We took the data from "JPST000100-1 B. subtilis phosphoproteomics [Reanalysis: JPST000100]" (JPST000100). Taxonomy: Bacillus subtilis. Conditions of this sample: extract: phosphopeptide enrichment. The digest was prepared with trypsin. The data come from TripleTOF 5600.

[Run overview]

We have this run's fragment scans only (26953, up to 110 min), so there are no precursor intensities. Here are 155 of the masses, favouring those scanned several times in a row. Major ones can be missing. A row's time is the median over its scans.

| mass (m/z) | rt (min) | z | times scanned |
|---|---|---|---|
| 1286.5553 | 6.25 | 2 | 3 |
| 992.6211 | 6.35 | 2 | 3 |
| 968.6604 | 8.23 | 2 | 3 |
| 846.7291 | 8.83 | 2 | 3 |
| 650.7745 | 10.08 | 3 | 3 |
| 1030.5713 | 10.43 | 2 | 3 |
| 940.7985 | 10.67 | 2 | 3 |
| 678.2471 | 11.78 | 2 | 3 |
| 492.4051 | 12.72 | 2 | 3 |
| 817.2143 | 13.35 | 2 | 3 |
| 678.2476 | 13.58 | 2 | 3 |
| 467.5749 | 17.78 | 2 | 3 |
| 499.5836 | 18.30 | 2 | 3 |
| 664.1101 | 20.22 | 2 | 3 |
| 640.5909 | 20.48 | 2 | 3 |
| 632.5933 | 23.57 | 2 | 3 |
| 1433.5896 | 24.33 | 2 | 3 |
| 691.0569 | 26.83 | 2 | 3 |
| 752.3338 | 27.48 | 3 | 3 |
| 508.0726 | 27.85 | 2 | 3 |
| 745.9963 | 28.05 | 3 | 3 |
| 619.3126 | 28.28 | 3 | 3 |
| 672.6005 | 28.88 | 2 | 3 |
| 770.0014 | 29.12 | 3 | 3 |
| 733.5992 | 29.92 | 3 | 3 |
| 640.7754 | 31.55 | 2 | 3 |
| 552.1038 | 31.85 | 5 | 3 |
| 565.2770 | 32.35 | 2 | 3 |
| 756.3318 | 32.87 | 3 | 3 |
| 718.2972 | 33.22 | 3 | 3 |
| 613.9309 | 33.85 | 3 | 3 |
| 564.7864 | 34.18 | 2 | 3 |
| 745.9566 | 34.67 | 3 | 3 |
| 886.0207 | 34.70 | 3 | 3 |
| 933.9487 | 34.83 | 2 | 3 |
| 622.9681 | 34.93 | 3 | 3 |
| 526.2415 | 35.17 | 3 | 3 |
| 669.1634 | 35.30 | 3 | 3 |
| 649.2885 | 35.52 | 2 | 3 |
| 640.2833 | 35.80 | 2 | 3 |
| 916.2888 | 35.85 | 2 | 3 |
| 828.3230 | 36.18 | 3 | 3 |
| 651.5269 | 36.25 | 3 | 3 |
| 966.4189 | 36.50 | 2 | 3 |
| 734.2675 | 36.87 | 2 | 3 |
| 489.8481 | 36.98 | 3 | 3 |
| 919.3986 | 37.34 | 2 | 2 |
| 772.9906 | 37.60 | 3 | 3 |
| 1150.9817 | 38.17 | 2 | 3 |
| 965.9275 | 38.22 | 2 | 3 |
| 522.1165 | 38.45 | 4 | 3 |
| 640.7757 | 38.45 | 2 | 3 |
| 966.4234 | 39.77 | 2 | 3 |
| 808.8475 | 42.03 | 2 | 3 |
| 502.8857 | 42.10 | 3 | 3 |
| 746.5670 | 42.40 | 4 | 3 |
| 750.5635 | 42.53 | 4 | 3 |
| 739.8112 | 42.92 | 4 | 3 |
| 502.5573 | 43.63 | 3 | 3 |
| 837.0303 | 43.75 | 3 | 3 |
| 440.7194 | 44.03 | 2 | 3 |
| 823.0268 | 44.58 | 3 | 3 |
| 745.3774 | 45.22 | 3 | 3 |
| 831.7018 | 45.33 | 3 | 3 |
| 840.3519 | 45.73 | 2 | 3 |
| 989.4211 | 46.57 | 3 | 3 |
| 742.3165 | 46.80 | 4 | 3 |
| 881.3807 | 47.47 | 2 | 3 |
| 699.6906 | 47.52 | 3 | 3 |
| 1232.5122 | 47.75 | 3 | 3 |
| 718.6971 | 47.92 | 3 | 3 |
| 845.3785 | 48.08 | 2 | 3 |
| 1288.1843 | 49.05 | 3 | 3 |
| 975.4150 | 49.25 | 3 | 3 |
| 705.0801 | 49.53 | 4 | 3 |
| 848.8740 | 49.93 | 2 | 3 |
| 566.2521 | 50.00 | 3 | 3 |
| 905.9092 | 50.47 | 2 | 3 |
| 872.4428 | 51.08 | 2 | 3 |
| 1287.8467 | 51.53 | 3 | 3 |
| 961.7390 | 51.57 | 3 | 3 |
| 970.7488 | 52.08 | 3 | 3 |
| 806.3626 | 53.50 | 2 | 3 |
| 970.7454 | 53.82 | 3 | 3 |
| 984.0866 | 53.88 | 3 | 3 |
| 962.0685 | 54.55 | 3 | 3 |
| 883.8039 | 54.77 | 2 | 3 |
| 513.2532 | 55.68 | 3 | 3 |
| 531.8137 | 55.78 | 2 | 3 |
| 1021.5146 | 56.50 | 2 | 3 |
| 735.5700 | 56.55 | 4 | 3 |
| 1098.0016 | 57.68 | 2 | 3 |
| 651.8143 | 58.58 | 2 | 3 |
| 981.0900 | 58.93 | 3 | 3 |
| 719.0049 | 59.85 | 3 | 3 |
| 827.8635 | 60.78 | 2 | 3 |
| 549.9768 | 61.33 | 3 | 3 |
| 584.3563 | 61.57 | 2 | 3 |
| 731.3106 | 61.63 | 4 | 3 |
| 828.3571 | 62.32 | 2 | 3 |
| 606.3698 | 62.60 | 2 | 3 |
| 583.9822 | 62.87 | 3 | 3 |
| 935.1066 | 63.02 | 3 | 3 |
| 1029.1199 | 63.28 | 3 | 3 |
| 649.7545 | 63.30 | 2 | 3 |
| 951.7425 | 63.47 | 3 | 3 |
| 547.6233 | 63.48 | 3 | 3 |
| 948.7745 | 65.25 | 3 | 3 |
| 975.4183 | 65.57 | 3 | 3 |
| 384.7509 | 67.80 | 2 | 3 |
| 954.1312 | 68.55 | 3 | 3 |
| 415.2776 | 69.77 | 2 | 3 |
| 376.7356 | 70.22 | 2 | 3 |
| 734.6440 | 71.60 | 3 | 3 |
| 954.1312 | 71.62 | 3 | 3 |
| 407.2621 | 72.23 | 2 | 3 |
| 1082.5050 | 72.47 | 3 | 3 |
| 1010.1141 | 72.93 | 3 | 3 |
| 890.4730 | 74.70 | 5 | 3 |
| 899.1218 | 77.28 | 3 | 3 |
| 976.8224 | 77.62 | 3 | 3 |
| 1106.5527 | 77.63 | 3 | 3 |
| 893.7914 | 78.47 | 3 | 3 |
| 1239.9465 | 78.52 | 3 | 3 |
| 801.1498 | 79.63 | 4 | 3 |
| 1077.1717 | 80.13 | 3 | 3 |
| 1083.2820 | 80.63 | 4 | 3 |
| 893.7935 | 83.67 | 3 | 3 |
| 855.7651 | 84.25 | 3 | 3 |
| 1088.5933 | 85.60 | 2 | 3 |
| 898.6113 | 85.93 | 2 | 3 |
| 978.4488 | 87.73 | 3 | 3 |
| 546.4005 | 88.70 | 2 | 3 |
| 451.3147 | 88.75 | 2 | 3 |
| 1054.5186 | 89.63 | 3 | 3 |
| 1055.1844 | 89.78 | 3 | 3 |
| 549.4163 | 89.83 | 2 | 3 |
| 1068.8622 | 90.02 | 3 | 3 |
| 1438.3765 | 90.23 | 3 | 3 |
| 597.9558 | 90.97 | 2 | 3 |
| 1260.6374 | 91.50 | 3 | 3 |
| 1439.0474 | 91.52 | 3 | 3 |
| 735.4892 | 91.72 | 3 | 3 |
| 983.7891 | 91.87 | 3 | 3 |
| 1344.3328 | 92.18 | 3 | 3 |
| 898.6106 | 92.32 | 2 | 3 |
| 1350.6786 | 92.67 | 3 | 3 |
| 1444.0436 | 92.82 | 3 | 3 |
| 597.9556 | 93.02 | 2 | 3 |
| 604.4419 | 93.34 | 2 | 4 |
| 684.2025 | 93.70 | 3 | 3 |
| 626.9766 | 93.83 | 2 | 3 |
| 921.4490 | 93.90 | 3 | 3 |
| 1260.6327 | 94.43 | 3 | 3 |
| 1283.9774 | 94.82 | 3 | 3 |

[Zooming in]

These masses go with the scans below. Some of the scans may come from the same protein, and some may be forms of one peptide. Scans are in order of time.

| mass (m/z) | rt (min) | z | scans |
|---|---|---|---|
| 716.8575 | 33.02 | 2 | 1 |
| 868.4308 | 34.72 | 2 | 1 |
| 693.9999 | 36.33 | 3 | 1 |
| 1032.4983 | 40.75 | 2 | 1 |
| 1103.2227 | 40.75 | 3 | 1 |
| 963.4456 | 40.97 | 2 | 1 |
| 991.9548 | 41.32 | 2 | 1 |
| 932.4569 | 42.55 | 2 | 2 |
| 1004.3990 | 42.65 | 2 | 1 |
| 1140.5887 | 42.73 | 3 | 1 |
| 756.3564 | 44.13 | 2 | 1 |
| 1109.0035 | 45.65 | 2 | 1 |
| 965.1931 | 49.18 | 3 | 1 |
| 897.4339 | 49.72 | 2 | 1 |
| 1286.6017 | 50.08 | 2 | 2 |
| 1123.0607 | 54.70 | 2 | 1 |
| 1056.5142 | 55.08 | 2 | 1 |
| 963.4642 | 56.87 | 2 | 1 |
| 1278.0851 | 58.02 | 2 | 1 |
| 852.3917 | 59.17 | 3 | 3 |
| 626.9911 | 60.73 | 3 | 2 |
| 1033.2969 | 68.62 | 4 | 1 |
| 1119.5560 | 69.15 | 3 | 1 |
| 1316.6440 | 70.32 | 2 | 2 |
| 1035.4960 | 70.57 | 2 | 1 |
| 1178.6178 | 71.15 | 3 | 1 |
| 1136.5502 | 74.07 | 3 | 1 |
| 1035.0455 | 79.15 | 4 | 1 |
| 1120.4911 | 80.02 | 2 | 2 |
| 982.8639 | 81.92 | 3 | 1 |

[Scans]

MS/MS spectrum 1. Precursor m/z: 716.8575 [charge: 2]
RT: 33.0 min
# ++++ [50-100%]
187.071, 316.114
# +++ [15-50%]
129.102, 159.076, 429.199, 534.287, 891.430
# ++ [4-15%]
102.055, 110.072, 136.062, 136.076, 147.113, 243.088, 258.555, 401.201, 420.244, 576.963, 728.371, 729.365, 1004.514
Best candidate: DAEIIYGHNATTK, 99%
From: Mannose-6-phosphate isomerase ManA (manA, O31646)
Matched peaks: 316.114 is b(3), 187.071 is b(2), 159.076 is a(2), 429.199 is b(4), 891.430 is y(8), 129.102 is y(1)-H2O, 534.287 is y(5), 110.072 is Imm-H, 1004.514 is y(9), 136.076 is Imm-Y, 728.371 is y(7), 420.244 is y(4), 102.055 is Imm-E, 147.113 is y(1), 401.201 is a(4)

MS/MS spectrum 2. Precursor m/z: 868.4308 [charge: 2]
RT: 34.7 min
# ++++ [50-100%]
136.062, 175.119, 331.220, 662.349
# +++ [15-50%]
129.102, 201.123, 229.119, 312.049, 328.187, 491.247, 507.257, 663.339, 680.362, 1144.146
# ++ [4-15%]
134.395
Best candidate: DIVYIEHADHPDRR, 90%
From: Isoleucine--tRNA ligase (ileS, Q45477)
Matched peaks: 175.119 is y(1), 662.349 is y(5)-H2O, 331.220 is y(2), 328.187 is b(3), 680.362 is y(5), 663.339 is y(5)-NH3, 229.119 is b(2), 491.247 is b(4), 201.123 is a(2)

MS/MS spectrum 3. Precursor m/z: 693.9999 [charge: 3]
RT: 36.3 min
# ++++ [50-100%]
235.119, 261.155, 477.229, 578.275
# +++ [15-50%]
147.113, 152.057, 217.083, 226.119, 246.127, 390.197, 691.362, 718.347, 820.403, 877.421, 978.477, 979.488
Best candidate: YKPHGVC(cam)LM(ox)TGEITSENK, 99%
From: Putative transition state regulator Abh (abh, P39758)
Matched peaks: 235.119 is int PH, 261.155 is y(2), 578.275 is y(5), 477.229 is y(4), 691.362 is y(6), 979.488 is y(9) iso1, 978.477 is y(9), 877.421 is y(8), 820.403 is y(7), 147.113 is y(1), 390.197 is y(3), 217.083 is int SE

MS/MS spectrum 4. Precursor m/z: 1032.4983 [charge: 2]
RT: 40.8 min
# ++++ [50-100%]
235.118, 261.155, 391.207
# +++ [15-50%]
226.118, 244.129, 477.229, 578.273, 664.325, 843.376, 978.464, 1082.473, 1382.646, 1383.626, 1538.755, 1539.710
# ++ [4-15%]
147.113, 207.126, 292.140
Relative to scan 3, the neutral mass is about 16.00 Da lighter. Recurring here: scan 3's y(1), y(2), y(4), y(5) and y(9).
Best candidate: YKPHGVC(cam)LMTGEITSENK, 90%
From: Putative transition state regulator Abh (abh, P39758)
Matched peaks: 235.118 is int PH, 261.155 is y(2), 391.207 is int PHGV, 477.229 is y(4), 578.273 is y(5), 978.464 is y(9), 244.129 is y(2)-NH3, 1382.646 is y(12), 664.325 is int PHGVC(cam)L, 292.140 is int PHG, 147.113 is y(1)

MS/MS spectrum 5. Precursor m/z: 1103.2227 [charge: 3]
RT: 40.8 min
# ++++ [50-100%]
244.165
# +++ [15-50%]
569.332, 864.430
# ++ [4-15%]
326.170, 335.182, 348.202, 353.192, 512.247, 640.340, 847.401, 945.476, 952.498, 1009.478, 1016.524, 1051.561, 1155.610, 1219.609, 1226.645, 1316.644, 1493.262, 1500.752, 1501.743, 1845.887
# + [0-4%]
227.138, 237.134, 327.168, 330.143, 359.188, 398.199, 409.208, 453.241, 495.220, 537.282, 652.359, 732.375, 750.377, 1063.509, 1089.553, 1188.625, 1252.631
Best candidate: HSKPTQANPQGGISNQEAPIHVSNVM(ox)PLDPK, 90%
From: Large ribosomal subunit protein uL24 (rplX, P0CI78)
Matched peaks: 244.165 is y(2), 864.430 is b(8), 569.332 is y(5), 335.182 is b(3)-H2O, 326.170 is int PLD, 512.247 is int PTQAN, 353.192 is b(3), 847.401 is b(8)-NH3, 1016.524 is y(9), 1845.887 is b(18), 348.202 is int PIH, 453.241 is int PQGGI, 1252.631 is y(11), 1089.553 is b(10), 327.168 is int PTQ, 732.375 is b(7)-H2O, 750.377 is b(7), 237.134 is int HV, 330.143 is int SNQ, 359.188 is y(3), 227.138 is y(2)-NH3

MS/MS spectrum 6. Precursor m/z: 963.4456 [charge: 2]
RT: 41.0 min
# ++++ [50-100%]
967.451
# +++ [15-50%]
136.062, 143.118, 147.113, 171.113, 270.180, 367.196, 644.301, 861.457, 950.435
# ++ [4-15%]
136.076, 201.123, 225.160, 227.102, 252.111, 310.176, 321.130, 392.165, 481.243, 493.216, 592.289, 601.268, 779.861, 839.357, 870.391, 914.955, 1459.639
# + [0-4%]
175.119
Best candidate: GIVVTAS(ph)HNPPEYNGYK, 55%; GIVVT(ph)ASHNPPEYNGYK, 45%
The site of the modification is ambiguous.
From: Phosphoglucomutase (pgcA, P18159)
Matched peaks under the best match: 967.451 is y(8), 270.180 is b(3), 171.113 is b(2), 644.301 is y(5), 861.457 is b(9)-H3PO4, 950.435 is y(8)-NH3, 147.113 is y(1), 367.196 is y(3), 143.118 is a(2), 870.391 is y(7), 310.176 is y(2), 1459.639 is y(13)-H3PO4, 601.268 is y(10)-NH3++, 779.861 is y(14)-H3PO4++, 481.243 is y(4), 201.123 is int VT, 136.076 is Imm-Y, 252.111 is int HN, 227.102 is int PE

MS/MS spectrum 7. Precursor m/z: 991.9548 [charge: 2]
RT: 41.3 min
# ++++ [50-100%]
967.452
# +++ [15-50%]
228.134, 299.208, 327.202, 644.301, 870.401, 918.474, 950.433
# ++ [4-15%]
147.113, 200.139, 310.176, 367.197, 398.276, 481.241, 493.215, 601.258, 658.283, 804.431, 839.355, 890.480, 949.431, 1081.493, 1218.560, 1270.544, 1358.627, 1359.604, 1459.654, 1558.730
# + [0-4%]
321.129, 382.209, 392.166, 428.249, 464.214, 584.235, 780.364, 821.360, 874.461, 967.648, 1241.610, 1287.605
Best candidate: GGIVVTAS(ph)HNPPEYNGYK, 55%; GGIVVT(ph)ASHNPPEYNGYK, 40%
The site of the modification is ambiguous.
From: Phosphoglucomutase (pgcA, P18159)
Matched peaks under the best match: 967.452 is y(8), 228.134 is b(3), 327.202 is b(4), 918.474 is b(10)-H3PO4, 870.401 is y(7), 644.301 is y(5), 950.433 is y(8)-NH3, 299.208 is a(4), 1081.493 is y(9), 367.197 is y(3), 1358.627 is y(12)-H3PO4, 310.176 is y(2), 1558.730 is y(14)-H3PO4, 147.113 is y(1), 481.241 is y(4), 601.258 is int PPEYN, 1218.560 is y(10), 200.139 is a(3), 1459.654 is y(13)-H3PO4, 804.431 is b(9)-H3PO4, 949.431 is y(8)-H2O, 658.283 is int PPEYNG, 464.214 is y(4)-NH3

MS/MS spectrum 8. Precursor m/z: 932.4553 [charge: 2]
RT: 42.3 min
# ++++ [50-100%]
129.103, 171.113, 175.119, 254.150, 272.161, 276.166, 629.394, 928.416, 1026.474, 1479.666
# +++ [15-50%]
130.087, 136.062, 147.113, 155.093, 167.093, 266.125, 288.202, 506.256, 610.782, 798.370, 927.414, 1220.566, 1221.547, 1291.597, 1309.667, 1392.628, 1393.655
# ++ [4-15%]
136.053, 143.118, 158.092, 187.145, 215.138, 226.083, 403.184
Best candidate: GITISTAH(cam)VEYETETR, 90%
From: Elongation factor Tu (tuf, P33166)
Matched peaks: 276.166 is y(2), 272.161 is b(3), 175.119 is y(1), 1026.474 is y(8), 254.150 is b(3)-H2O, 1479.666 is y(12), 928.416 is y(7) iso1, 171.113 is b(2), 1220.566 is y(9), 798.370 is y(6), 927.414 is y(7), 506.256 is y(4), 266.125 is int AH(cam), 1291.597 is y(10), 1392.628 is y(11), 610.782 is y(9)++, 143.118 is a(2), 158.092 is y(1)-NH3, 215.138 is int IT, 187.145 is int IT-CO

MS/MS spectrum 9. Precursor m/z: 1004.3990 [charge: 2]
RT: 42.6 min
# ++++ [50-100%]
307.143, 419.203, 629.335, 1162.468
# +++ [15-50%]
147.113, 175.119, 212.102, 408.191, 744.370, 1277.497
Best candidate: DFRPIDEEC(cam)DC(cam)YTC(cam)K, 99%
From: Queuine tRNA-ribosyltransferase (tgt, O32053)
Matched peaks: 307.143 is y(2), 629.335 is b(5), 419.203 is b(3), 1162.468 is b(9), 744.370 is b(6), 408.191 is y(3), 1277.497 is b(10), 147.113 is y(1)

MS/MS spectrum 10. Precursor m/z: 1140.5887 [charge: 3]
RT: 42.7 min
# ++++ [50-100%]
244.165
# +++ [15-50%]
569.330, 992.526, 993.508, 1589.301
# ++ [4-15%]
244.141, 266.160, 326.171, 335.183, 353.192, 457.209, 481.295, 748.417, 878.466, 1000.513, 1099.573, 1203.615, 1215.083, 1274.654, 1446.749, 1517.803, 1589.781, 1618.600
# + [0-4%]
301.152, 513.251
Best candidate: KHSKPTQANPQGGISNQEAPIHVSNVMPLDPK, 90%
From: Large ribosomal subunit protein uL24 (rplX, P0CI78)
Matched peaks: 244.165 is y(2), 569.330 is y(5), 992.526 is b(9), 326.171 is int PLD, 266.160 is b(2), 481.295 is b(4), 457.209 is int MPLD, 353.192 is b(3), 1274.654 is b(12), 1446.749 is y(13), 1517.803 is y(14), 1099.573 is y(10), 335.183 is b(3)-H2O, 1000.513 is y(9)

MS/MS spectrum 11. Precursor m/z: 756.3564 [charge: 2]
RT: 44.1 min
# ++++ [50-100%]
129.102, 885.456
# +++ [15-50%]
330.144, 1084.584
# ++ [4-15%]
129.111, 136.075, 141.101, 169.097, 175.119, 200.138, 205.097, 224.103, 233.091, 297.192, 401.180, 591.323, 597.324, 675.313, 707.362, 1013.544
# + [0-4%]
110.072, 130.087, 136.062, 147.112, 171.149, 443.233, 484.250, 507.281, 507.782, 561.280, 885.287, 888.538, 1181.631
Best candidate: S(ph)YPAKPINWAER, 99%
From: Uncharacterized protein YpoC (ypoC, P39789)
Matched peaks: 885.456 is y(7), 330.144 is b(3)-H3PO4, 1084.584 is y(9), 297.192 is int PAK, 401.180 is b(4)-H3PO4, 1013.544 is y(8), 175.119 is y(1), 136.075 is Imm-Y, 169.097 is int PA, 141.101 is int PA-CO, 200.138 is int AK, 591.323 is y(10)++, 707.362 is prec-H3PO4++, 675.313 is y(5), 233.091 is b(2)-H3PO4, 1181.631 is y(10), 507.782 is y(8)++ iso1, 507.281 is y(8)++, 443.233 is y(7)++, 561.280 is y(4)

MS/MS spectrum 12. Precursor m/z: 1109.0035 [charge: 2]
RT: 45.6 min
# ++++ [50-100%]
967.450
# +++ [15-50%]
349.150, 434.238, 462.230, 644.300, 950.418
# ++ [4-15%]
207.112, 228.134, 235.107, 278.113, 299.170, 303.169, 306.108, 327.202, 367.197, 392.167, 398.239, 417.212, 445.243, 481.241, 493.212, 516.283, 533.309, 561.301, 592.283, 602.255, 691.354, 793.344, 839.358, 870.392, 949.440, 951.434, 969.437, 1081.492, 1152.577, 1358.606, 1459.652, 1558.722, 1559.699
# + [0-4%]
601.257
Best candidate: AYGGIVVTAS(ph)HNPPEYNGYK, 80%; AYGGIVVT(ph)ASHNPPEYNGYK, 20%
The site of the modification is ambiguous.
From: Phosphoglucomutase (pgcA, P18159)
Matched peaks under the best match: 967.450 is y(8), 434.238 is a(5), 950.418 is y(8)-NH3, 349.150 is b(4), 462.230 is b(5), 644.300 is y(5), 1152.577 is b(12)-H3PO4, 1459.652 is y(13)-H3PO4, 870.392 is y(7), 533.309 is a(6), 1081.492 is y(9), 207.112 is a(2), 481.241 is y(4), 367.197 is y(3), 228.134 is int GGI, 949.440 is y(8)-H2O, 1558.722 is y(14)-H3PO4, 278.113 is int YN, 1358.606 is y(12)-H3PO4, 561.301 is b(6), 327.202 is int GGIV, 235.107 is b(2), 601.257 is int PPEYN

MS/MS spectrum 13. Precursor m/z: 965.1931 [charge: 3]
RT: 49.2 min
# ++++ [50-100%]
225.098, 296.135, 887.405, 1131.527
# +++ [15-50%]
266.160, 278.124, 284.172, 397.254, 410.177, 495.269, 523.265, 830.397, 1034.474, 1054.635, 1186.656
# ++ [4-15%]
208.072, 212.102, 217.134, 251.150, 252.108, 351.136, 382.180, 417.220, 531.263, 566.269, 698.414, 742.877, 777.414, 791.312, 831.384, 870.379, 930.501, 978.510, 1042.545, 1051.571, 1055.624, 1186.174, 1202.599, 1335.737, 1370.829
Best candidate: SHANIGTIGHVDHGKTTLTAAITTVLHK, 90%
From: Elongation factor Tu (tuf, P33166)
Matched peaks: 225.098 is b(2), 296.135 is b(3), 410.177 is b(4), 284.172 is y(2), 266.160 is y(2)-H2O, 523.265 is b(5), 397.254 is y(3), 495.269 is a(5), 1054.635 is y(10), 278.124 is b(3)-H2O, 251.150 is int LH, 1202.599 is b(12), 417.220 is b(9)-H2O++, 1186.174 is y(23)++, 698.414 is y(6)

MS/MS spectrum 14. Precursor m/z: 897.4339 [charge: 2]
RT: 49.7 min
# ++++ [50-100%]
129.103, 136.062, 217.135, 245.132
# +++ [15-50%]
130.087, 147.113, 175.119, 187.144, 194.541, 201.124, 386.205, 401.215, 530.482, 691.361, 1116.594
Best candidate: MLIC(cam)C(cam)PTNITSVEQK, 90%
From: Cell shape-determining protein Mbl (mbl, P39751)
Matched peaks: 129.103 is y(1)-H2O, 245.132 is b(2), 217.135 is a(2), 1116.594 is y(10), 691.361 is y(6), 386.205 is y(3)-H2O, 147.113 is y(1), 130.087 is y(1)-NH3

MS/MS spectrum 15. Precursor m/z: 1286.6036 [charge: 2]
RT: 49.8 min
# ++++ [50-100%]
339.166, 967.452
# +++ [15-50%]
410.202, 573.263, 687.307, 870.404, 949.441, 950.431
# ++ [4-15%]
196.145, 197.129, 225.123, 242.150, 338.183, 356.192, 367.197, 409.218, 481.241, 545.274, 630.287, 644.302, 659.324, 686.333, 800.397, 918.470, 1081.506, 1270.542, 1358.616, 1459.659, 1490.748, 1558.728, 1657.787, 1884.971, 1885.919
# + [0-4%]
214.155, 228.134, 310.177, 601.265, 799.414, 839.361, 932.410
Best candidate: QLNAYGGIVVTAS(ph)HNPPEYNGYK, 90%; QLNAYGGIVVT(ph)ASHNPPEYNGYK, 10%
The site of the modification is ambiguous.
From: Phosphoglucomutase (pgcA, P18159)
Matched peaks under the best match: 967.452 is y(8), 339.166 is b(3)-NH3, 410.202 is b(4)-NH3, 870.404 is y(7), 687.307 is b(7)-NH3, 950.431 is y(8)-NH3, 949.441 is y(8)-H2O, 573.263 is b(5)-NH3, 481.241 is y(4), 644.302 is y(5), 356.192 is b(3), 1459.659 is y(13)-H3PO4, 630.287 is b(6)-NH3, 1081.506 is y(9), 1657.787 is y(15)-H3PO4, 800.397 is b(8)-NH3, 409.218 is b(4)-H2O, 1558.728 is y(14)-H3PO4, 242.150 is b(2), 1358.616 is y(12)-H3PO4, 225.123 is b(2)-NH3, 338.183 is b(3)-H2O, 686.333 is b(7)-H2O, 367.197 is y(3), 214.155 is a(2), 228.134 is int LN, 799.414 is b(8)-H2O, 601.265 is int PPEYN, 310.177 is y(2)

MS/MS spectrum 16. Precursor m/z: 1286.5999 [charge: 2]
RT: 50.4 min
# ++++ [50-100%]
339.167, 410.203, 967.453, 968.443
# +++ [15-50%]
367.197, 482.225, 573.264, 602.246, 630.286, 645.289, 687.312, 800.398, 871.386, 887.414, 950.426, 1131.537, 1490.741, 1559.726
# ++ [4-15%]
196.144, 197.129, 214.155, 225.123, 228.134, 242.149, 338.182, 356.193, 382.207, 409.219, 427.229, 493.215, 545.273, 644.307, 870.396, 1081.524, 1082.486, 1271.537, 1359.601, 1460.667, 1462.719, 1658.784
The same precursor as scan 15. Shared peaks include scan 15's b(2), b(3), y(3), y(5), y(7) and y(8).
Best candidate: QLNAYGGIVVTAS(ph)HNPPEYNGYK, 60%; QLNAYGGIVVT(ph)ASHNPPEYNGYK, 30%
The site of the modification is ambiguous.
From: Phosphoglucomutase (pgcA, P18159)
Matched peaks under the best match: 339.167 is b(3)-NH3, 410.203 is b(4)-NH3, 967.453 is y(8), 950.426 is y(8)-NH3, 367.197 is y(3), 687.312 is b(7)-NH3, 573.264 is b(5)-NH3, 630.286 is b(6)-NH3, 800.398 is b(8)-NH3, 242.149 is b(2), 338.182 is b(3)-H2O, 225.123 is b(2)-NH3, 356.193 is b(3), 409.219 is b(4)-H2O, 427.229 is b(4), 870.396 is y(7), 644.307 is y(5), 214.155 is a(2), 228.134 is int LN

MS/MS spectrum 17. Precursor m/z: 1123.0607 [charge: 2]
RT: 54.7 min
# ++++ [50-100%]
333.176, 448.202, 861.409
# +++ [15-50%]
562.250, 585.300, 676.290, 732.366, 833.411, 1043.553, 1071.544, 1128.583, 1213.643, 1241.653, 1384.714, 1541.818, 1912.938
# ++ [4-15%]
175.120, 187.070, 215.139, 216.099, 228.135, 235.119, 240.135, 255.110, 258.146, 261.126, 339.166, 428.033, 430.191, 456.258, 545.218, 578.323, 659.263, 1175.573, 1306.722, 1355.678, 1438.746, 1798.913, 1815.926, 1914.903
Best candidate: AIRDEFEPIGLNTLNNN(deam)GEK, 99%
From: Protein hit (hit, O07513)
Matched peaks: 861.409 is b(7), 333.176 is y(3), 448.202 is y(4), 1043.553 is a(9), 833.411 is a(7), 676.290 is y(6), 1912.938 is b(17), 585.300 is b(5), 732.366 is b(6), 1071.544 is b(9), 1128.583 is b(10), 1384.714 is y(13), 562.250 is y(5), 1241.653 is b(11), 659.263 is y(6)-NH3, 1355.678 is b(12), 456.258 is b(4), 258.146 is y(2)-H2O, 216.099 is int NT, 1438.746 is b(13)-H2O, 545.218 is y(5)-NH3, 430.191 is y(4)-H2O, 228.135 is int LN, 187.070 is int GE, 215.139 is int TL

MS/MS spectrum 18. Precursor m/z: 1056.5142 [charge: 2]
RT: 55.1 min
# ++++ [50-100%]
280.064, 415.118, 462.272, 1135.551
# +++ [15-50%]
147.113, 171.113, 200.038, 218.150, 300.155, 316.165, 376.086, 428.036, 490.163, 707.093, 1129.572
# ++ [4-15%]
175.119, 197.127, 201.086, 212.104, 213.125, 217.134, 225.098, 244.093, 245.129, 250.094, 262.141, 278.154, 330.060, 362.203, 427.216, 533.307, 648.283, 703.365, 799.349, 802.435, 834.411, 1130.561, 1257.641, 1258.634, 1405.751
Best candidate: VAEYGTSFGAPTEVENELAK, 90%
From: Glutamate-1-semialdehyde 2,1-aminomutase (hemL, P30949)
Matched peaks: 1129.572 is y(10), 300.155 is b(3), 218.150 is y(2), 171.113 is b(2), 147.113 is y(1), 703.365 is y(6), 1258.634 is y(12) iso1, 1257.641 is y(12), 802.435 is y(7), 427.216 is int PTEV

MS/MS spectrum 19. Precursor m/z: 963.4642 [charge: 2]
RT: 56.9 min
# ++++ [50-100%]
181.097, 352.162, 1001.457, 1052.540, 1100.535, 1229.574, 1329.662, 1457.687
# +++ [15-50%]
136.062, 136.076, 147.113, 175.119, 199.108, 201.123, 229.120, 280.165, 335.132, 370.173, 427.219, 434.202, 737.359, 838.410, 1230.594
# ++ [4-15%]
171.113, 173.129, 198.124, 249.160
Best candidate: GNPTVEVEVYTETGAFGR, 90%
From: Enolase (eno, P37869)
Matched peaks: 1001.457 is y(9), 1457.687 is y(13), 1229.574 is y(11), 352.162 is b(4)-H2O, 1100.535 is y(10), 181.097 is int PT-H2O, 427.219 is int PTVE, 201.123 is int TV, 838.410 is y(8), 175.119 is y(1), 229.120 is int VE, 737.359 is y(7), 370.173 is b(4), 199.108 is int PT, 136.076 is Imm-Y, 173.129 is int TV-CO, 171.113 is int PT-CO

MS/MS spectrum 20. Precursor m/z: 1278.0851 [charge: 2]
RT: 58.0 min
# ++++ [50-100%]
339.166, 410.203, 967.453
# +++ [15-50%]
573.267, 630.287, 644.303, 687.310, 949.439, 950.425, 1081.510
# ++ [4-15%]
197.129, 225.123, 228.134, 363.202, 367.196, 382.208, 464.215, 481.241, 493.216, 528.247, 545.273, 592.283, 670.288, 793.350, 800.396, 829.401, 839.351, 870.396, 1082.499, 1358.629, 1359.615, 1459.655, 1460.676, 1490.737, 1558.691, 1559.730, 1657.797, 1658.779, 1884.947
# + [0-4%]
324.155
Compared with scan 15, this peptide measures about 17.04 Da lighter. The peaks in common include that scan's y(3), y(4), y(5), y(7) and y(8).
Best candidate: (pyro)-QLNAYGGIVVTAS(ph)HNPPEYNGYK, 80%; (pyro)-QLNAYGGIVVT(ph)ASHNPPEYNGYK, 20%
The site of the modification is ambiguous.
From: Phosphoglucomutase (pgcA, P18159)
Matched peaks under the best match: 339.166 is b(3), 967.453 is y(8), 410.203 is b(4), 687.310 is b(7), 573.267 is b(5), 630.287 is b(6), 950.425 is y(8)-NH3, 644.303 is y(5), 949.439 is y(8)-H2O, 1490.737 is b(15)-H3PO4, 800.396 is b(8), 870.396 is y(7), 382.208 is a(4), 545.273 is a(5), 1459.655 is y(13)-H3PO4, 1657.797 is y(15)-H3PO4, 367.196 is y(3), 481.241 is y(4), 228.134 is int LN, 670.288 is b(7)-NH3, 225.123 is b(2), 464.215 is y(4)-NH3, 197.129 is a(2), 829.401 is y(15)-H3PO4++, 324.155 is int PPE

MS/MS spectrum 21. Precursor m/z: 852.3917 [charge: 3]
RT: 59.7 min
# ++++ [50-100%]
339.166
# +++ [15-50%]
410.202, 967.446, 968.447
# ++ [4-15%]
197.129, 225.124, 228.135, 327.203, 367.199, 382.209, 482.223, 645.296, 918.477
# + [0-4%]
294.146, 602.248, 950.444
Best candidate: (pyro)-QLNAYGGIVVTAS(ph)HNPPEYNGYK, 30%; (pyro)-QLNAYGGIVVT(ph)ASHNPPEYNGYK, 15%; (pyro)-QLNAY(ph)GGIVVTASHNPPEYNGYK, 10%
The site of the modification is ambiguous.
From: Phosphoglucomutase (pgcA, P18159), if the peptide is right
Matched peaks under the best match: 339.166 is b(3), 410.202 is b(4), 968.447 is y(8) iso1, 967.446 is y(8), 225.124 is b(2), 197.129 is a(2), 228.135 is int LN, 382.209 is a(4), 367.199 is y(3), 327.203 is int GGIV

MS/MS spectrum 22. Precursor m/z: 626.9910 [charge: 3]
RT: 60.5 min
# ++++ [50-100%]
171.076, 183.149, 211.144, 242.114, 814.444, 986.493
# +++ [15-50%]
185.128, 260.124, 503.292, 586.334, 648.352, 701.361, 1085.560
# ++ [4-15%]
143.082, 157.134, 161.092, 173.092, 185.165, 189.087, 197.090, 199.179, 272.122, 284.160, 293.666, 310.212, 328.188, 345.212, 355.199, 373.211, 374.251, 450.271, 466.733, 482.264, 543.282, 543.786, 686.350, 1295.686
Best candidate: STALLPLVGDIDT(ph)ERAK, 99%
From: RsbT co-antagonist protein RsbRB (rsbRB, O34860)
Matched peaks: 242.114 is b(3)-H2O, 183.149 is int LP-CO, 211.144 is int LP, 171.076 is b(2)-H2O, 986.493 is y(9)-H3PO4, 814.444 is y(7)-H3PO4, 1085.560 is y(10)-H3PO4, 701.361 is y(6)-H3PO4, 586.334 is y(5)-H3PO4, 260.124 is b(3), 503.292 is y(4), 185.128 is int AL, 648.352 is y(12)-H3PO4++, 189.087 is b(2), 161.092 is a(2), 157.134 is int AL-CO, 355.199 is b(4)-H2O, 374.251 is y(3), 1295.686 is y(12)-H3PO4, 482.264 is int PLVGD, 345.212 is a(4), 310.212 is int PLV, 543.282 is y(10)-H3PO4++, 272.122 is int VGD, 373.211 is b(4), 293.666 is y(5)-H3PO4++, 173.092 is int TA

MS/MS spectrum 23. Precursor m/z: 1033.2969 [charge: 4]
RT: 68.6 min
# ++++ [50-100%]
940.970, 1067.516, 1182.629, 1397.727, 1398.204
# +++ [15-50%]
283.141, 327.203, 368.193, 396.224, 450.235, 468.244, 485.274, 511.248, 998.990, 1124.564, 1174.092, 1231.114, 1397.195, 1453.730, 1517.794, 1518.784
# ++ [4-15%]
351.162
Best candidate: VNLSAVPANIDKISFVITIHDAEARSQNFGQVSNAFVR with an M+2 precursor, 45%; VNLSAVPAN(deam)IDKISFVITIHDAEARSQNFGQVSNAFVR with an M+1 precursor, 10%
Either deamidation, or the instrument picked a heavier isotope.
From: General stress protein 16U (yceD, P80875), if the peptide is right
Matched peaks under the best match: 940.970 is y(17)++, 1453.730 is y(13), 1397.195 is y(25)++, 283.141 is int PAN, 1174.092 is y(21)++, 396.224 is b(4)-H2O, 1517.794 is y(27)++, 1124.564 is y(10), 511.248 is int PANID, 327.203 is b(3), 485.274 is b(5), 468.244 is b(5)-NH3

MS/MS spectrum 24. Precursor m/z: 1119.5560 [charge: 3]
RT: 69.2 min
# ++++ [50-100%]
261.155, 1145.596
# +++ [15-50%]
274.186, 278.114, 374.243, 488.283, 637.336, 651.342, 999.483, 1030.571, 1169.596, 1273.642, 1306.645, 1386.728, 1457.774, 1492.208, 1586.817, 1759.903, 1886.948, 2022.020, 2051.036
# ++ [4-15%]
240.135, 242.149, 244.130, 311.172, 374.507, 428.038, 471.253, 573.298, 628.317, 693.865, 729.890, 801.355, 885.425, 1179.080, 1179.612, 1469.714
Best candidate: YNQLLRIEDQLAETAQYHGINSFYNLNK with an M+1 precursor, 75%; YNQLLRIEDQLAETAQ(deam)YHGINSFYNLNK, 15%
Either deamidation, or the instrument picked a heavier isotope.
From: Enolase (eno, P37869)
Matched peaks under the best match: 1145.596 is b(9), 261.155 is y(2), 1169.596 is y(10), 1306.645 is y(11), 278.114 is b(2), 1457.774 is b(12), 1273.642 is b(10), 1030.571 is b(8), 488.283 is y(4), 1586.817 is b(13), 637.336 is b(10)++, 999.483 is y(8), 1386.728 is b(11), 651.342 is y(5), 1886.948 is b(16), 374.243 is y(3), 628.317 is b(10)-H2O++, 1469.714 is y(12), 1179.080 is b(20)++, 885.425 is y(15)++, 693.865 is b(11)++, 244.130 is y(2)-NH3, 471.253 is y(4)-NH3, 573.298 is b(9)++, 242.149 is int QL

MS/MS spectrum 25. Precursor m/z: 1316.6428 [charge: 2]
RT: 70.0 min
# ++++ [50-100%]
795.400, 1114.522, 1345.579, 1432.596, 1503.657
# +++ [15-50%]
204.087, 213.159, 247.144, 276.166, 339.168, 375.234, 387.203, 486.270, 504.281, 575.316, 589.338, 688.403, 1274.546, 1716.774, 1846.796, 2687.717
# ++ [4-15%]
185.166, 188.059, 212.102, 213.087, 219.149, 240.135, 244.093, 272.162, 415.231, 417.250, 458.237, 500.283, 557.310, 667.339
Best candidate: FVVASALVENVASAC(cam)GFDQYEVTR, 99%
From: Isoleucine--tRNA ligase (ileS, Q45477)
Matched peaks: 1503.657 is y(13), 795.400 is y(6), 1345.579 is y(11), 1114.522 is y(9), 1716.774 is y(15), 247.144 is b(2), 1274.546 is y(10), 276.166 is y(2), 504.281 is b(5), 375.234 is y(3), 688.403 is b(7), 486.270 is b(5)-H2O, 575.316 is b(6), 213.159 is int LV, 417.250 is b(4), 219.149 is a(2), 667.339 is y(5), 244.093 is int EN, 272.162 is int SAL, 557.310 is b(6)-H2O, 185.166 is int LV-CO

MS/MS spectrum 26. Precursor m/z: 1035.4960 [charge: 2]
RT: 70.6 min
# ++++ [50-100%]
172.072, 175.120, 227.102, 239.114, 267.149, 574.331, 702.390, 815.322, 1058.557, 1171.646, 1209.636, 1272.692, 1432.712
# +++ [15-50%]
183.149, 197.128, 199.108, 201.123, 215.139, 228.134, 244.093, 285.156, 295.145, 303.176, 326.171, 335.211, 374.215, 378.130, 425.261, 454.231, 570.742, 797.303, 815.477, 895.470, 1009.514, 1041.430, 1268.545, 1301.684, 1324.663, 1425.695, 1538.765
Best candidate: FFDDLC(cam)TINEIQSLAQR, 90%
From: Uncharacterized protein YerC (yerC, Q7BVT7)
Matched peaks: 1058.557 is y(9), 175.120 is y(1), 1272.692 is y(11), 1432.712 is y(12), 267.149 is a(2), 702.390 is y(6), 574.331 is y(5), 1171.646 is y(10), 815.477 is y(7), 374.215 is y(3), 244.093 is int NE, 201.123 is int SL, 228.134 is int IN, 295.145 is b(2), 215.139 is int TI, 197.128 is int TI-H2O, 378.130 is int FDD, 303.176 is y(2)
Likely co-fragmented peptide: THESDTGSPEVQIAILTDSINNLNEHLR, 3+, precursor 1035.18. Ions: 239.114 is b(2), 425.261 is y(3), 815.322 is b(8), 895.470 is y(7), 1009.514 is y(8), 1209.636 is y(10), 1268.545 is b(12), 1324.663 is y(11)

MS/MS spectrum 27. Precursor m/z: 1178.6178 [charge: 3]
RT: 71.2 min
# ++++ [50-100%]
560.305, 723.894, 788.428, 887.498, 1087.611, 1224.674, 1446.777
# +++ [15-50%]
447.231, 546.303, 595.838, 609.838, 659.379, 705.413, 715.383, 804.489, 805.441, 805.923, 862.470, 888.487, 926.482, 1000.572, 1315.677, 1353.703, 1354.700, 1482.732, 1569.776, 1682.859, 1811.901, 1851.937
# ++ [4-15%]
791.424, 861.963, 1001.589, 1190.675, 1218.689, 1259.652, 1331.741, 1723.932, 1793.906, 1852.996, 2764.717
Best candidate: RIAHNIVSNNVLDYLELSEEHSLVEIVANSR, 99%
From: Ktr system potassium uptake protein C (ktrC, P39760)
Matched peaks: 1087.611 is y(10), 723.894 is b(13)++, 1224.674 is y(11), 560.305 is b(10)++, 788.428 is y(7), 887.498 is y(8), 1446.777 is b(13), 1569.776 is y(14), 804.489 is b(7), 1000.572 is y(9), 546.303 is y(5), 609.838 is b(11)++, 805.441 is b(14)++, 705.413 is b(6), 1811.901 is y(16), 1354.700 is y(12) iso1, 447.231 is y(4), 1353.703 is y(12), 1682.859 is y(15), 715.383 is b(13)-NH3++, 1851.937 is b(16), 659.379 is y(6), 926.482 is b(16)++, 1482.732 is y(13), 1315.677 is b(23)-NH3++, 1190.675 is a(11), 1218.689 is b(11), 1793.906 is y(16)-H2O, 861.963 is b(15)++, 1331.741 is b(12)

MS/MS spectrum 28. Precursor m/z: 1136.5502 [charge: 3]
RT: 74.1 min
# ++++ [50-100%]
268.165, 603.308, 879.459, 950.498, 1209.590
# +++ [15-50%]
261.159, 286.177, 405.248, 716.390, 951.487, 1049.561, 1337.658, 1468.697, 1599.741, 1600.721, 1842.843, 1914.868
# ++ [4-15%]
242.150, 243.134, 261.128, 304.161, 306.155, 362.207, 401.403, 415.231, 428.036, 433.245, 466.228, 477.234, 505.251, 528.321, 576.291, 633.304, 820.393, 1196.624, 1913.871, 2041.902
Best candidate: ATLFIQSEVPAHAQAGWMMQC(cam)VAYIGELER with an M+1 precursor, 90%; ATLFIQ(deam)SEVPAHAQAGWMMQC(cam)VAYIGELER, 5%
Either deamidation, or the instrument picked a heavier isotope.
From: Tryptophan--tRNA ligase (trpS, P21656)
Matched peaks under the best match: 268.165 is b(3)-H2O, 950.498 is y(8), 603.308 is y(5), 879.459 is y(7), 1209.590 is y(10), 1049.561 is y(9), 716.390 is y(6), 1468.697 is y(12), 1337.658 is y(11), 1842.843 is y(15), 405.248 is a(4), 261.159 is int LF, 286.177 is b(3), 1914.868 is y(16) iso1, 1599.741 is y(13), 576.291 is int PAHAQA, 1913.871 is y(16), 433.245 is b(4), 2041.902 is y(17), 505.251 is int PAHAQ, 415.231 is b(4)-H2O, 304.161 is y(2), 528.321 is b(5)-H2O, 243.134 is int EL, 362.207 is int TLF, 306.155 is int PAH, 242.150 is int IQ

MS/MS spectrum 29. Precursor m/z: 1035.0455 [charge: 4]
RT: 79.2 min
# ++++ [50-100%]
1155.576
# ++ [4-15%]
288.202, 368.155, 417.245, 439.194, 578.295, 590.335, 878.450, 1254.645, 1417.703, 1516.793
Best candidate: EQQAELSILHVGREAVVTTSSLTGIVYVPEHFIDEIR with an M+1 precursor, 60%
From: Universal stress protein YxiE (yxiE, P42297), if the peptide is right
Matched peaks: 1155.576 is y(9), 1417.703 is y(11), 368.155 is b(3)-H2O, 1254.645 is y(10), 417.245 is y(3), 288.202 is y(2), 1516.793 is y(12), 578.295 is y(9)++, 439.194 is b(4)-H2O

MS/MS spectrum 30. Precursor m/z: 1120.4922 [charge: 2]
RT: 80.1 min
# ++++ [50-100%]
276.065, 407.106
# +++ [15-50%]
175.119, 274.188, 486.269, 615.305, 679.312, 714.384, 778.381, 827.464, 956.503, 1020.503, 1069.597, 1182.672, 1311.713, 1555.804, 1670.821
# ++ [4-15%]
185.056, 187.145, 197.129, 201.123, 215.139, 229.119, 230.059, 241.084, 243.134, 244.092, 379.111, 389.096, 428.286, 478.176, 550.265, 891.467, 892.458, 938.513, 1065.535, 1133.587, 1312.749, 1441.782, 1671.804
Best candidate: C(cam)DMVDDEELLELVEM(ox)EVR, 99%
From: Elongation factor Tu (tuf, P33166)
Matched peaks: 407.106 is b(3), 276.065 is b(2), 1069.597 is y(9)-CH4SO, 956.503 is y(8)-CH4SO, 827.464 is y(7)-CH4SO, 714.384 is y(6)-CH4SO, 1670.821 is y(14)-CH4SO, 1182.672 is y(10)-CH4SO, 274.188 is y(2), 778.381 is y(6), 175.119 is y(1), 1311.713 is y(11)-CH4SO, 486.269 is y(4)-CH4SO, 1020.503 is y(8), 679.312 is y(5), 215.139 is int EL-CO, 1133.587 is y(9), 550.265 is y(4), 891.467 is y(7), 201.123 is int VE-CO, 379.111 is a(3), 229.119 is int VE, 243.134 is int EL, 389.096 is b(3)-H2O

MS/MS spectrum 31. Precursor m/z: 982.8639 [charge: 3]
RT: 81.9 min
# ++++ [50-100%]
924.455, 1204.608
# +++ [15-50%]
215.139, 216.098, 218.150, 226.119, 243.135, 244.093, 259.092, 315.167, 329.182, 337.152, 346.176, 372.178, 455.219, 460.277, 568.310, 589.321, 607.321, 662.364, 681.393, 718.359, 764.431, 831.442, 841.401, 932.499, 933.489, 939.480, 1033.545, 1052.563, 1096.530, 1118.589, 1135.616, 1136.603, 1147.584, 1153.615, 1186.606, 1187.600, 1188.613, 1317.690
Best candidate: ENKPGVSNLLTIYSILGNTTIEELEAK, 99%
From: Tryptophan--tRNA ligase (trpS, P21656)
Matched peaks: 1204.608 is y(11), 718.359 is y(6), 1317.690 is y(12), 215.139 is int LT, 568.310 is b(11)-H2O++, 218.150 is y(2), 460.277 is y(4), 932.499 is y(8), 589.321 is y(5), 1135.616 is b(11)-H2O, 1147.584 is y(10), 1153.615 is b(11), 1033.545 is y(9), 226.119 is b(4)-H2O++, 1136.603 is b(11)-NH3, 243.135 is int IE, 372.178 is int IEE, 244.093 is b(2), 607.321 is b(6)-H2O, 315.167 is int SNL, 1052.563 is b(10), 831.442 is y(7), 1188.613 is y(11)-NH3 iso1, 329.182 is y(3)-H2O, 1187.600 is y(11)-NH3, 216.098 is a(2), 1186.606 is y(11)-H2O, 939.480 is b(9), 259.092 is int EE

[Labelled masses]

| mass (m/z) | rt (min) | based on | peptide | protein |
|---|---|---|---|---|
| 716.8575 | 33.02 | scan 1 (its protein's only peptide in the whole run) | DAEIIYGHNATTK | manA (rests on one peptide) |
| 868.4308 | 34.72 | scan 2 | DIVYIEHADHPDRR | ileS |
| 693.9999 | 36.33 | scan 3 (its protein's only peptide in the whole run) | YKPHGVC(cam)LM(ox)TGEITSENK | abh (rests on one peptide) |
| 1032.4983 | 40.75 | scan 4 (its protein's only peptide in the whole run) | YKPHGVC(cam)LMTGEITSENK | abh (rests on one peptide) |
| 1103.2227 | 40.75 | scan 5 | HSKPTQANPQGGISNQEAPIHVSNVM(ox)PLDPK | rplX |
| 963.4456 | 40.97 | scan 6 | GIVVTAS(ph)HNPPEYNGYK (site uncertain) | pgcA |
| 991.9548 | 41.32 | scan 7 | GGIVVTAS(ph)HNPPEYNGYK (site uncertain) | pgcA |
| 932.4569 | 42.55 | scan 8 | GITISTAH(cam)VEYETETR | tuf |
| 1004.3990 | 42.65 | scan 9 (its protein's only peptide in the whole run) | DFRPIDEEC(cam)DC(cam)YTC(cam)K | tgt (rests on one peptide) |
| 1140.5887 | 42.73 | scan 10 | KHSKPTQANPQGGISNQEAPIHVSNVMPLDPK | rplX |
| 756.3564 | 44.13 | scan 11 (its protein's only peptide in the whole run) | S(ph)YPAKPINWAER | ypoC (rests on one peptide) |
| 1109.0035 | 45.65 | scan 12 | AYGGIVVTAS(ph)HNPPEYNGYK (site uncertain) | pgcA |
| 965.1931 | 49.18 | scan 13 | SHANIGTIGHVDHGKTTLTAAITTVLHK | tuf |
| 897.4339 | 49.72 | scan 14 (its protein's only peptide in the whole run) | MLIC(cam)C(cam)PTNITSVEQK | mbl (rests on one peptide) |
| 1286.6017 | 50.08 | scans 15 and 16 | QLNAYGGIVVTAS(ph)HNPPEYNGYK (site uncertain) | pgcA |
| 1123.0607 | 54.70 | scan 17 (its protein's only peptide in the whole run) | AIRDEFEPIGLNTLNNN(deam)GEK | hit (rests on one peptide) |
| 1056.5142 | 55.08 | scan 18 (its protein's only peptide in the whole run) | VAEYGTSFGAPTEVENELAK | hemL (rests on one peptide) |
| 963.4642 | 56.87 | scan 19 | GNPTVEVEVYTETGAFGR | eno |
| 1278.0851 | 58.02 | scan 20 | (pyro)-QLNAYGGIVVTAS(ph)HNPPEYNGYK (site uncertain) | pgcA |
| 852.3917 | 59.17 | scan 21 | (pyro)-QLNAYGGIVVTAS(ph)HNPPEYNGYK (only a guess) | pgcA, if the peptide is right |
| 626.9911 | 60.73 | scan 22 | STALLPLVGDIDT(ph)ERAK | rsbRB |
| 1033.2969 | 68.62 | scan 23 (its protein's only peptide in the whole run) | VNLSAVPANIDKISFVITIHDAEARSQNFGQVSNAFVR with an M+2 precursor (only a guess) | yceD, if the peptide is right (rests on one peptide) |
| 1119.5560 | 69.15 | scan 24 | YNQLLRIEDQLAETAQYHGINSFYNLNK with an M+1 precursor (uncertain) | eno |
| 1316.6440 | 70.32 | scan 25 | FVVASALVENVASAC(cam)GFDQYEVTR | ileS |
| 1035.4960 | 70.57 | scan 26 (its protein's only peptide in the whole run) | FFDDLC(cam)TINEIQSLAQR | yerC (rests on one peptide) |
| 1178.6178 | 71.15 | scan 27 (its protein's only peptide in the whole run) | RIAHNIVSNNVLDYLELSEEHSLVEIVANSR | ktrC (rests on one peptide) |
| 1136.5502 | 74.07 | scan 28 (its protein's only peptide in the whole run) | ATLFIQSEVPAHAQAGWMMQC(cam)VAYIGELER with an M+1 precursor | trpS (rests on one peptide) |
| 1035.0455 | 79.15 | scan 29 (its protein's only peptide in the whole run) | EQQAELSILHVGREAVVTTSSLTGIVYVPEHFIDEIR with an M+1 precursor (uncertain) | yxiE, if the peptide is right (rests on one peptide) |
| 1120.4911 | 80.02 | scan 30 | C(cam)DMVDDEELLELVEM(ox)EVR | tuf |
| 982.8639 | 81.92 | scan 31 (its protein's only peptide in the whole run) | ENKPGVSNLLTIYSILGNTTIEELEAK | trpS (rests on one peptide) |

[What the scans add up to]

- Scans 2 and 25: 2 peptides of Isoleucine--tRNA ligase (ileS, Q45477). These scans cover residues 262-285 and 725-738 of its 921 residues.
- Scans 5 and 10: 2 peptides of Large ribosomal subunit protein uL24 (rplX, P0CI78). These scans cover residues 43-74 of its 103 residues.
- Scans 6, 7, 12, 15, 16 and 20: 4 peptides of Phosphoglucomutase (pgcA, P18159). These scans cover residues 134-156 of its 581 residues. Scan 21 may belong here too.
- Scans 8, 13 and 30: 3 peptides of Elongation factor Tu (tuf, P33166). These scans cover residues 11-38, 61-76 and 139-156 of its 396 residues.
- Scans 19 and 24: 2 peptides of Enolase (eno, P37869). These scans cover residues 17-34 and 403-430 of its 430 residues.
- Scans 28 and 31: 2 peptides of Tryptophan--tRNA ligase (trpS, P21656). These scans cover residues 76-105 and 234-260 of its 330 residues.